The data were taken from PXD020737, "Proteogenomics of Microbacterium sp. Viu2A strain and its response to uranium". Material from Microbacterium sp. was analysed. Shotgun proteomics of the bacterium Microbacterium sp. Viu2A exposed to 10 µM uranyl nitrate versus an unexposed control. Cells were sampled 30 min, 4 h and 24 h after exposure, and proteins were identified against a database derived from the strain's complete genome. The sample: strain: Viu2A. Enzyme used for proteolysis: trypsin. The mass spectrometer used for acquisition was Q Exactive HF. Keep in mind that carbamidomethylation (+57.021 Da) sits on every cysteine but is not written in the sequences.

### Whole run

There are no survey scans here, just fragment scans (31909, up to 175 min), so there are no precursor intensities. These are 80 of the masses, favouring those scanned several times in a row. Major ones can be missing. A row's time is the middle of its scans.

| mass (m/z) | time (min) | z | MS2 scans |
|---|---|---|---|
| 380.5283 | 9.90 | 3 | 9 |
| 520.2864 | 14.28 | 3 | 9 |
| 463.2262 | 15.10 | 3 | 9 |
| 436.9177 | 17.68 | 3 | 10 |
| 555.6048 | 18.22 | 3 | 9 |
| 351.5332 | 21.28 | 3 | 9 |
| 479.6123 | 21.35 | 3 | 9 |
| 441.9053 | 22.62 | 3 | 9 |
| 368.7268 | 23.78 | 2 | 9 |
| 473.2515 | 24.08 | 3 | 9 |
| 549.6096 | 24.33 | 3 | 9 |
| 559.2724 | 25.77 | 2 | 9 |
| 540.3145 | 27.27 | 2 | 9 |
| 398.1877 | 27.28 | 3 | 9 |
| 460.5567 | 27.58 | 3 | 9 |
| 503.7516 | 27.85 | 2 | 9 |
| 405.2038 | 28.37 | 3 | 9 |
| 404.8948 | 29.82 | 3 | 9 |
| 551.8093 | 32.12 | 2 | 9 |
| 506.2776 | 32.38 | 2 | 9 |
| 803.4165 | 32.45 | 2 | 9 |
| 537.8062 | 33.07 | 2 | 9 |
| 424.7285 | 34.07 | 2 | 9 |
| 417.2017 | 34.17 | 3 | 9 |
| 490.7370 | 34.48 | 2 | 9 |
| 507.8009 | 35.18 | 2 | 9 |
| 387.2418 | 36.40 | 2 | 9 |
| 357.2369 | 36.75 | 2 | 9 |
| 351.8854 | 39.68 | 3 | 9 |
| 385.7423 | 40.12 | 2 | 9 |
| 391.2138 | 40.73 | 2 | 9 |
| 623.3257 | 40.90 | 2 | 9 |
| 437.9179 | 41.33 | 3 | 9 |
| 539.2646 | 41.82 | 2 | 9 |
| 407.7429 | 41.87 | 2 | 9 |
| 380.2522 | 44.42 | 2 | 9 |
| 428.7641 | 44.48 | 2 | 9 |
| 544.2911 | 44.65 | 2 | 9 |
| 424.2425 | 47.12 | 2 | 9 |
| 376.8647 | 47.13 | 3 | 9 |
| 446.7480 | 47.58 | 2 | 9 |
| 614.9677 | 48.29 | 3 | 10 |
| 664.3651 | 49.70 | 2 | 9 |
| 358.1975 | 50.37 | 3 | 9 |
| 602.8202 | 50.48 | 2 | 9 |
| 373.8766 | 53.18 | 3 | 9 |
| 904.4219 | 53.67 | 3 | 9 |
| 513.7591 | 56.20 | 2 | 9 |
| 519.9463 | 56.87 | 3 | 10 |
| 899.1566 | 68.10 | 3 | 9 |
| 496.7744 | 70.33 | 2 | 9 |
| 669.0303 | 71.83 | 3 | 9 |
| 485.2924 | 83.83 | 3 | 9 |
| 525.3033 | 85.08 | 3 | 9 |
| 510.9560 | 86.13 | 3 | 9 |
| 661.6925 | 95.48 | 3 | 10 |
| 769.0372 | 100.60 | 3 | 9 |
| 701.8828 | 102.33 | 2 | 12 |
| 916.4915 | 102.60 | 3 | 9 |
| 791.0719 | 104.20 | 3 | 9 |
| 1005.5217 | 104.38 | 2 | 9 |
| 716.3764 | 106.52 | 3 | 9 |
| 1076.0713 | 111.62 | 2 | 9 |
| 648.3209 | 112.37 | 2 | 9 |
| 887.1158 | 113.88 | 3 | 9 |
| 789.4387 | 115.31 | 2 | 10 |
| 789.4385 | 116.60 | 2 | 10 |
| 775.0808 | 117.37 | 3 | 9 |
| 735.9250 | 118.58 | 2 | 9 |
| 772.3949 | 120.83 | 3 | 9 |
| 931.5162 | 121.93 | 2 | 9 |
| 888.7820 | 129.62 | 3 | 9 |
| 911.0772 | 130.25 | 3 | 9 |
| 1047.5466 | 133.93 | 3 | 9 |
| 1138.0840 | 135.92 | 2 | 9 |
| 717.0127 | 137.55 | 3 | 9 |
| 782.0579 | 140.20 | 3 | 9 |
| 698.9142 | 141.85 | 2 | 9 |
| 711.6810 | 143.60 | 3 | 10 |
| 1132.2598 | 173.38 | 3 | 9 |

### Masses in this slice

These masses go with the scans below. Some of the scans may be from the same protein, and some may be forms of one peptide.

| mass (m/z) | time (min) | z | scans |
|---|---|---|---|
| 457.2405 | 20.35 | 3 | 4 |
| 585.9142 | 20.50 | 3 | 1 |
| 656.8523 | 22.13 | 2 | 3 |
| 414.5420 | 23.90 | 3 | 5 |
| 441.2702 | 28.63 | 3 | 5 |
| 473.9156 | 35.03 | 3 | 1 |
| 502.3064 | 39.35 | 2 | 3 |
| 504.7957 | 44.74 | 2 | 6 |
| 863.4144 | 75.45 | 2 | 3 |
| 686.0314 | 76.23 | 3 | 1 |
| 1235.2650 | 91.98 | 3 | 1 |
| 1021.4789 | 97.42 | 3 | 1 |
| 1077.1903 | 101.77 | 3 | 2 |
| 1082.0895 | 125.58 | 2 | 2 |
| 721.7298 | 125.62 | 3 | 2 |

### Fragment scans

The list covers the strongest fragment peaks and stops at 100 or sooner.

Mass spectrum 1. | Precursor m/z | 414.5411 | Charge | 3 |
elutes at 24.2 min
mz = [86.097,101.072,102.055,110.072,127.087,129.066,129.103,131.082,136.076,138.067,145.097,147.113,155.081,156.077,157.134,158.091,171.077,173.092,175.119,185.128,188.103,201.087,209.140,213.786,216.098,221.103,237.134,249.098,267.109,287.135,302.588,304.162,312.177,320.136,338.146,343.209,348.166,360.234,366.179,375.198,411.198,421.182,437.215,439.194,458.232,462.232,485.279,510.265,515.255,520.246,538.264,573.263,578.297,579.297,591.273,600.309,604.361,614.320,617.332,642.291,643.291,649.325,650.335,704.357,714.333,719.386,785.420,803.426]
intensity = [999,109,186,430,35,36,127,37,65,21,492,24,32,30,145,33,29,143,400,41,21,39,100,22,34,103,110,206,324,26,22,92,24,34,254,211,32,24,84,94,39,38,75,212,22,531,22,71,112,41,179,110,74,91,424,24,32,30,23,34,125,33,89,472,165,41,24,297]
Best candidate: TAEHVIESAER 99%
From: Uncharacterized protein (MLI01_28570, A0A4Y4BB27, Microbacterium maritypicum)
Annotation: y1 (175.119) | y2 (304.162) | y3 (375.198) | y3++ (188.103) | y4 (462.232) | y5 (591.273) | y6 (704.357) | y7 (803.426) | b2 (173.092) | b4 (439.194) | b5 (538.264) | y1-NH3 (158.091) | y2-NH3 (287.135) | y5-H2O (573.263) | y7-H2O (785.420) | b2-H2O (155.081) | b4-H2O (421.182) | b5-H2O (520.246) | a2 (145.097) | a4 (411.198) | a5 (510.265) | internal-AE (201.087) | internal-HV-CO (209.140) | internal-HV (237.134) | internal-EH-H2O (249.098) | internal-EH (267.109) | internal-AEH-H2O (320.136) | internal-AEH (338.146) | internal-EHV-H2O (348.166) | internal-EHV (366.179) | internal-AEHV (437.215) | L/I immonium (86.097) | E immonium (102.055) | H immonium (110.072)

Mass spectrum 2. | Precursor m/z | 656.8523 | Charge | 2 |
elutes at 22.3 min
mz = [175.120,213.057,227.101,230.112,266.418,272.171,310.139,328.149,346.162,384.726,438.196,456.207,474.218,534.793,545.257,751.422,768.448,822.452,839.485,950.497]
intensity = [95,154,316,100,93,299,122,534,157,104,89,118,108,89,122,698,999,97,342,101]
Best candidate: [Acetyl]-TTTQAPAATRPR 99%
From: ABC transporter permease (MLI01_05560, A0A4Y4B1L6, Microbacterium maritypicum)
Annotation: y1 (175.120) | y2 (272.171) | y7 (768.448) | y7++ (384.726) | y8 (839.485) | y10++ (534.793) | b3 (346.162) | b4 (474.218) | b5 (545.257) | y7-NH3 (751.422) | y8-NH3 (822.452) | b2-H2O (227.101) | b3-H2O (328.149) | b4-H2O (456.207) | internal-TQ (230.112)

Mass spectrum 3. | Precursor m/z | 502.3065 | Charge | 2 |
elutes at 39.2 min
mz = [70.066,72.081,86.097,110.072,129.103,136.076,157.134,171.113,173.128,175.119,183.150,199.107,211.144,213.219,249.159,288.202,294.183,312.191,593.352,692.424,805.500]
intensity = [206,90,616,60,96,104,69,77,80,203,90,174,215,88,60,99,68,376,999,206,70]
Best candidate: TPIVPAIHR 99%
From: ROK family protein (F6W70_09005, A0AAD3X4Z5, Microbacterium maritypicum)
Annotation: y1 (175.119) | y5 (593.352) | y7 (805.500) | b2 (199.107) | b3 (312.191) | b7 (692.424) | b3-H2O (294.183) | a2 (171.113) | internal-PI-CO (183.150) | internal-PI (211.144) | P immonium (70.066) | V immonium (72.081) | L/I immonium (86.097) | H immonium (110.072)

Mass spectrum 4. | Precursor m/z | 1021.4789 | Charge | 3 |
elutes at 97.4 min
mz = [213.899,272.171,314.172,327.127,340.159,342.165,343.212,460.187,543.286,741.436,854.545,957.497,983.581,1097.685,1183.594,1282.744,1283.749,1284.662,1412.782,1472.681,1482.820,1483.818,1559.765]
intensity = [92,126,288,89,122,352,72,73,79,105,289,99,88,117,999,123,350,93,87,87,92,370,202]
Best candidate: none found

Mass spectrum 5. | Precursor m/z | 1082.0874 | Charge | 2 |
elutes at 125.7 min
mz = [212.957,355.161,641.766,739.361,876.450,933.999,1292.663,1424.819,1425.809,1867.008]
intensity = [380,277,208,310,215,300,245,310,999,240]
Best candidate: VPTPEGASPQDVLNAVQTVLK 60% or anything else 40%
From: ROK family protein (F6W70_09005, A0AAD3X4Z5, Microbacterium maritypicum), if the peptide is right
Annotation: y13 (1424.819) | b8 (739.361) | y17-NH3++ (876.450) | internal-PEGA (355.161)

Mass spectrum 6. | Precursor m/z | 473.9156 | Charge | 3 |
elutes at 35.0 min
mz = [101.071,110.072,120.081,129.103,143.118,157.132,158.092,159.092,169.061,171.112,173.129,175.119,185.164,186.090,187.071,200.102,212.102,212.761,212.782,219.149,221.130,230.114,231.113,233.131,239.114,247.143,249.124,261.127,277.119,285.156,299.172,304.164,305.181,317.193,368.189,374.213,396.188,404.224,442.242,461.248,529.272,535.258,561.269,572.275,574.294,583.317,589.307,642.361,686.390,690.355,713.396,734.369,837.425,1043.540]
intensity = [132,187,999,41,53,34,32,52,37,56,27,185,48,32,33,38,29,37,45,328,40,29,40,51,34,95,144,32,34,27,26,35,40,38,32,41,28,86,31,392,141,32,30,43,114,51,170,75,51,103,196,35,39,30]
Best candidate: VAQQGVFTQGSAAR 99%
From: Trigger factor (tig, A0A4Y4B2X6, Microbacterium maritypicum)
Annotation: y1 (175.119) | y3 (317.193) | y4 (404.224) | y5 (461.248) | y6 (589.307) | y7 (690.355) | y8 (837.425) | b2 (171.112) | b3 (299.172) | b6 (583.317) | y1-NH3 (158.092) | y6-NH3 (572.275) | a2 (143.118) | internal-QG (186.090) | internal-AQ (200.102) | internal-TQ-H2O (212.102) | internal-VF-CO (219.149) | internal-FT-CO (221.130) | internal-TQ (230.114) | internal-FT-H2O (231.113) | internal-VF (247.143) | internal-FT (249.124) | internal-QGV (285.156) | internal-GVF (304.164) | Q immonium (101.071) | F immonium (120.081)

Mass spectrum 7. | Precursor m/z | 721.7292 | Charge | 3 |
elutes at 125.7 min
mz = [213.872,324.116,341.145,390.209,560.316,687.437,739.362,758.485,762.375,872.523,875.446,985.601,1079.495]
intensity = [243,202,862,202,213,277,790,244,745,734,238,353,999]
Best candidate: VPTPEGASPQDVLNAVQTVLK 90%
From: ROK family protein (F6W70_09005, A0AAD3X4Z5, Microbacterium maritypicum)
Annotation: y6 (687.437) | y7 (758.485) | y8 (872.523) | y9 (985.601) | b8 (739.362) | b11 (1079.495) | internal-PQD (341.145)

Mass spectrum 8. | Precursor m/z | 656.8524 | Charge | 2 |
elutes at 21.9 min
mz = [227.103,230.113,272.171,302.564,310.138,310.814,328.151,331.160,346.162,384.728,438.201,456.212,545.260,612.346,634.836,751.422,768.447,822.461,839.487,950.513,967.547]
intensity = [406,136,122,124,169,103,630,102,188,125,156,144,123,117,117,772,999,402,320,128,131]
Same precursor as scan 2 and at about the same time. Recurring here: that scan's b3, b5, y2, y7, y7++ and y8.
Best candidate: [Acetyl]-TTTQAPAATRPR 90%
From: ABC transporter permease (MLI01_05560, A0A4Y4B1L6, Microbacterium maritypicum)
Annotation: y2 (272.171) | y7 (768.447) | y7++ (384.728) | y8 (839.487) | y9 (967.547) | b3 (346.162) | b5 (545.260) | y7-NH3 (751.422) | y8-NH3 (822.461) | y9-NH3 (950.513) | b2-H2O (227.103) | b3-H2O (328.151) | b4-H2O (456.212) | internal-TQ (230.113) | internal-TTQ (331.160)

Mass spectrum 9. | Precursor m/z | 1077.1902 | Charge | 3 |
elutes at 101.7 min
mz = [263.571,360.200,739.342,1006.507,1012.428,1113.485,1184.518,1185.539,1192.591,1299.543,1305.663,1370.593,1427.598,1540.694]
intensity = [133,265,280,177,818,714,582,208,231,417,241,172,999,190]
Best candidate: GALQGQGAHSVWIGDVLIGADATGTDSYEANR 90%
From: Fe-S cluster assembly protein SufD (sufD, A0A4Y4B7K7, Microbacterium maritypicum)
Annotation: y3 (360.200) | y6 (739.342) | y9 (1012.428) | y10 (1113.485) | y11 (1184.518) | y12 (1299.543) | y13 (1370.593) | y14 (1427.598) | y15 (1540.694) | b11 (1006.507) | b12 (1192.591) | b13 (1305.663)

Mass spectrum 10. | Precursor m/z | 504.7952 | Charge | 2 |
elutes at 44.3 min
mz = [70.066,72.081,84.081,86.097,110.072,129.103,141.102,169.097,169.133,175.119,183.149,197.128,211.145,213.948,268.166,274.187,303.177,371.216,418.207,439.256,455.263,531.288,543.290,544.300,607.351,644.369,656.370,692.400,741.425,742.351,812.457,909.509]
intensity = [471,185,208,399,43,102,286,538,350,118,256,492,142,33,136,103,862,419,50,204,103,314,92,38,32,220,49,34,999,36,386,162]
Best candidate: VPAPIIDQR 99%
From: Trigger factor (tig, A0A4Y4B2X6, Microbacterium maritypicum)
Annotation: y1 (175.119) | y2 (303.177) | y3 (418.207) | y4 (531.288) | y5 (644.369) | y6 (741.425) | y6++ (371.216) | y7 (812.457) | y8 (909.509) | y8++ (455.263) | b2 (197.128) | b3 (268.166) | a2 (169.133) | internal-PA-CO (141.102) | internal-PA (169.097) | internal-PI-CO (183.149) | internal-PI (211.145) | internal-PIID (439.256) | P immonium (70.066) | V immonium (72.081) | L/I immonium (86.097)

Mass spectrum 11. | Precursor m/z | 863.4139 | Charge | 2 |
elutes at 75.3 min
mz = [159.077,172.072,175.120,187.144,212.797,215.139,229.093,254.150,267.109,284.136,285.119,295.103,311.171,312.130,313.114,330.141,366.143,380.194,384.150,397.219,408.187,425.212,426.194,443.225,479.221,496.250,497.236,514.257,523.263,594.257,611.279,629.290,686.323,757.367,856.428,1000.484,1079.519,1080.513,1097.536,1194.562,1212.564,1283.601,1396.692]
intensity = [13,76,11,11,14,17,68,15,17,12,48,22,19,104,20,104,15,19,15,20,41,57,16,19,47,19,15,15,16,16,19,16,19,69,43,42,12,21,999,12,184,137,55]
Best candidate: NGGTLADPGSVAYNFSR 99%
From: Probable transcriptional regulatory protein F6W70_08635 (F6W70_08635, A0A4Y4BB00, Microbacterium maritypicum)
Annotation: y1 (175.120) | y4 (523.263) | y5 (686.323) | y6 (757.367) | y7 (856.428) | y9 (1000.484) | y10 (1097.536) | y11 (1212.564) | y12 (1283.601) | y13 (1396.692) | b2 (172.072) | b3 (229.093) | b4 (330.141) | b5 (443.225) | b6 (514.257) | b7 (629.290) | y10-H2O (1079.519) | y10-NH3 (1080.513) | y11-H2O (1194.562) | b4-H2O (312.130) | b4-NH3 (313.114) | b5-H2O (425.212) | b5-NH3 (426.194) | b6-H2O (496.250) | b6-NH3 (497.236) | b7-H2O (611.279) | internal-GT (159.077) | internal-TL-CO (187.144) | internal-TL (215.139)

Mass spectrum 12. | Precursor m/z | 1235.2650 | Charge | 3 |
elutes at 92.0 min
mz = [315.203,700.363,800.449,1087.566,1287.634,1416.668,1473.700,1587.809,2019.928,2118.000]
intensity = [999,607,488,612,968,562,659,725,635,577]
Best candidate: VVDSNGKPVDLSDFIVTDDEAAEAESAEVEEKPAK 60% or anything else 40%
From: Trigger factor (tig, A0A4Y4B2X6, Microbacterium maritypicum), if the peptide is right
Annotation: y3 (315.203) | y7 (800.449) | y10 (1087.566) | y12 (1287.634) | y13 (1416.668) | y20 (2118.000) | b7 (700.363) | b14 (1473.700)

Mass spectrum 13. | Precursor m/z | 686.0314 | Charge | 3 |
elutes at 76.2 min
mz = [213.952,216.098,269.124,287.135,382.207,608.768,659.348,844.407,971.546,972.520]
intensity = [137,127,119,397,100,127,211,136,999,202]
Best candidate: NSGTAKLLWAADLDPGTPTK 60% or anything else 40%
From: Uncharacterized protein (NS220_17640, A0A147ESL3, Microbacterium testaceum), if the peptide is right
Annotation: b9 (971.546)

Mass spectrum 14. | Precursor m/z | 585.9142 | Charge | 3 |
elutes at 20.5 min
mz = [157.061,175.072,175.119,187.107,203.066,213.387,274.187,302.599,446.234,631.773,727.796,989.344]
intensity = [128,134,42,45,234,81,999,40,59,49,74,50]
Best candidate: SDVQDM[Oxidation]RDM[Oxidation]AEGDVR 90%
From: Phenylalanine--tRNA ligase alpha subunit (pheS, A0A4Y4B6A5, Microbacterium maritypicum)
Annotation: y1 (175.119) | y2 (274.187) | y4 (446.234) | y12++ (727.796) | b2 (203.066) | a2 (175.072)

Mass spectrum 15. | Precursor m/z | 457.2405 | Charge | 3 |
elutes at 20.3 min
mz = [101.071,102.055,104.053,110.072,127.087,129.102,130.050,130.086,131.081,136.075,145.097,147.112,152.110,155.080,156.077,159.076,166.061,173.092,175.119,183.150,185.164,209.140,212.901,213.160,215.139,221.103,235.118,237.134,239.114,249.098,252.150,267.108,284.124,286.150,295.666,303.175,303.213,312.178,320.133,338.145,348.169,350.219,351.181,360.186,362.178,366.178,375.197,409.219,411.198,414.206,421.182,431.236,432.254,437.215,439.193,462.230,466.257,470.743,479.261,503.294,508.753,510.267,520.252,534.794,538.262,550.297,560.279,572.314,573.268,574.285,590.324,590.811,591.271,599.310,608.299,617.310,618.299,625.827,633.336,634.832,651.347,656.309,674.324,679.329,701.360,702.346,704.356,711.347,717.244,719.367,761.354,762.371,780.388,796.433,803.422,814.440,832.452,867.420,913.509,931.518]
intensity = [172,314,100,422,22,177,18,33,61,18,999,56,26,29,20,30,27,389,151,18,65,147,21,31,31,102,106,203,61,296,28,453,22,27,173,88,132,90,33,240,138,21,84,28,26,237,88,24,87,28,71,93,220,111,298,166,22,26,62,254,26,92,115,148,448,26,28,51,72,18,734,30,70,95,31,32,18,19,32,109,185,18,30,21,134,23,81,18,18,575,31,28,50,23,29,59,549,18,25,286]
Compared with scan 1, the neutral mass is about 128.10 Da heavier. The peaks in common include scan 1's b2, b4 and b5. Moved by the same mass, divided by the ion's charge: scan 1's y1 to 303.213 (y2 here), y2 to 432.254 (y3 here), y3 to 503.294 (y4 here), y3++ to 252.150 (y4++ here), y4 to 590.324 (y5 here).
Best candidate: TAEHVIESAERK 99%
From: Uncharacterized protein (MLI01_28570, A0A4Y4BB27, Microbacterium maritypicum)
Annotation: y1 (147.112) | y2 (303.213) | y2++ (152.110) | y3 (432.254) | y4 (503.294) | y4++ (252.150) | y5 (590.324) | y5++ (295.666) | y6 (719.367) | y6++ (360.186) | y7 (832.452) | y8 (931.518) | y9++ (534.794) | y10++ (599.310) | y11++ (634.832) | b2 (173.092) | b4 (439.193) | b5 (538.262) | b6 (651.347) | b7 (780.388) | b8 (867.420) | y1-H2O (129.102) | y1-NH3 (130.086) | y5-H2O (572.314) | y6-H2O (701.360) | y6-NH3 (702.346) | y6-H2O++ (351.181) | y7-H2O (814.440) | y8-H2O (913.509) | y11-H2O++ (625.827) | b2-H2O (155.080) | b3-H2O (284.124) | b4-H2O (421.182) | b5-H2O (520.252) | b6-H2O (633.336) | b7-H2O (762.371) | a2 (145.097) | a4 (411.198) | a5 (510.267) | internal-SA-CO (131.081) | internal-SA (159.076) | internal-VI-CO (185.164) | internal-HV-CO (209.140) | internal-VI (213.160) | internal-HV (237.134) | internal-EH-CO (239.114) | internal-EH-H2O (249.098) | internal-EH (267.108) | internal-ER (286.150) | internal-AEH-H2O (320.133) | internal-AEH (338.145) | internal-EHV-H2O (348.169) | internal-HVI (350.219) | internal-EHV (366.178) | internal-AEHV (437.215) | internal-EHVI (479.261) | E immonium (102.055) | H immonium (110.072)

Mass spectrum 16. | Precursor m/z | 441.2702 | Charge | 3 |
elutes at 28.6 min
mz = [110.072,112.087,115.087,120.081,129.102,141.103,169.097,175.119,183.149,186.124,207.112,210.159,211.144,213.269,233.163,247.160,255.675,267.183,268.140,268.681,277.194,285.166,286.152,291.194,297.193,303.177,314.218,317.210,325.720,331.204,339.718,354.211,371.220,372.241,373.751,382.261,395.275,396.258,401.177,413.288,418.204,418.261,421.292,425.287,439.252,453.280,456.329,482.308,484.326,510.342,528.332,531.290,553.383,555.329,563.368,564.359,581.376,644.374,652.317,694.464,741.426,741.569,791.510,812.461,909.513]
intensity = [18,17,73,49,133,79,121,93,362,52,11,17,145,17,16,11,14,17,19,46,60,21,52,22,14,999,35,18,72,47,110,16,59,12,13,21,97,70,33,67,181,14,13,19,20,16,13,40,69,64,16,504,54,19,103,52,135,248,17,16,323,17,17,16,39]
Against scan 10, this peptide measures about 313.21 Da heavier. Recurring here: that scan's y2, y3, y4, y5, y6, y6++, y7 and y8. Moved by the same mass: scan 10's b2 to 510.342 (b5 here), b3 to 581.376 (b6 here).
Best candidate: KGKVPAPIIDQR 99%
From: Trigger factor (tig, A0A4Y4B2X6, Microbacterium maritypicum)
Annotation: y1 (175.119) | y2 (303.177) | y3 (418.204) | y4 (531.290) | y5 (644.374) | y6 (741.426) | y6++ (371.220) | y7 (812.461) | y8 (909.513) | b2 (186.124) | b3 (314.218) | b4 (413.288) | b5 (510.342) | b5++ (255.675) | b6 (581.376) | b6++ (291.194) | b7++ (339.718) | b8 (791.510) | b8++ (396.258) | y2-H2O (285.166) | y2-NH3 (286.152) | y3-NH3 (401.177) | b2-NH3 (169.097) | b3-NH3 (297.193) | b4-H2O (395.275) | b5-NH3++ (247.160) | b6-H2O (563.368) | b7-NH3++ (331.204) | a6 (553.383) | internal-PI-CO (183.149) | internal-PI (211.144) | internal-PIID (439.252) | R-NH3 immonium (112.087)

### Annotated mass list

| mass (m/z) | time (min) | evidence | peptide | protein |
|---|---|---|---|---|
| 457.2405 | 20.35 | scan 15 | TAEHVIESAERK | Uncharacterized protein (A0A4Y4BB27) |
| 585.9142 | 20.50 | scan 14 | SDVQDM[Oxidation]RDM[Oxidation]AEGDVR | pheS |
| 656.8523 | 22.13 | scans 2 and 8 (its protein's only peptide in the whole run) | [Acetyl]-TTTQAPAATRPR | ABC transporter permease (A0A4Y4B1L6) (rests on one peptide) |
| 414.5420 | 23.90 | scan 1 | TAEHVIESAER | Uncharacterized protein (A0A4Y4BB27) |
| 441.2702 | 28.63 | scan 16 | KGKVPAPIIDQR | tig |
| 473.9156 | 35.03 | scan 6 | VAQQGVFTQGSAAR | tig |
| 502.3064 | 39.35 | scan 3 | TPIVPAIHR | ROK family protein (A0AAD3X4Z5) |
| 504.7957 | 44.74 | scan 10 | VPAPIIDQR | tig |
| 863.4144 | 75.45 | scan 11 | NGGTLADPGSVAYNFSR | Probable transcriptional regulatory protein F6W70_08635 (A0A4Y4BB00) |
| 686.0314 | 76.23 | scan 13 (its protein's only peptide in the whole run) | NSGTAKLLWAADLDPGTPTK (uncertain) | Uncharacterized protein (A0A147ESL3), if the peptide is right (rests on one peptide) |
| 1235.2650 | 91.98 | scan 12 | VVDSNGKPVDLSDFIVTDDEAAEAESAEVEEKPAK (uncertain) | tig, if the peptide is right |
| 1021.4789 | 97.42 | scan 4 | no label | - |
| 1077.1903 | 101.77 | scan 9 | GALQGQGAHSVWIGDVLIGADATGTDSYEANR | sufD |
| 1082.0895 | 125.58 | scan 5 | VPTPEGASPQDVLNAVQTVLK (uncertain) | ROK family protein (A0AAD3X4Z5), if the peptide is right |
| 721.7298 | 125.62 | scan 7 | VPTPEGASPQDVLNAVQTVLK | ROK family protein (A0AAD3X4Z5) |

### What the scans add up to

- Scans 1 and 15: 2 peptides of Uncharacterized protein (MLI01_28570, A0A4Y4BB27, Microbacterium maritypicum). These scans cover residues 2-13 of its 95 residues.
- Scans 3 and 7: 2 peptides of ROK family protein (F6W70_09005, A0AAD3X4Z5, Microbacterium maritypicum). These scans cover residues 33-53 and 226-234 of its 248 residues. Scan 5 may belong here too.
- Scans 6, 10 and 16: 3 peptides of Trigger factor (tig, A0A4Y4B2X6, Microbacterium maritypicum). These scans cover residues 47-58 and 273-286 of its 489 residues. Scan 12 may belong here too.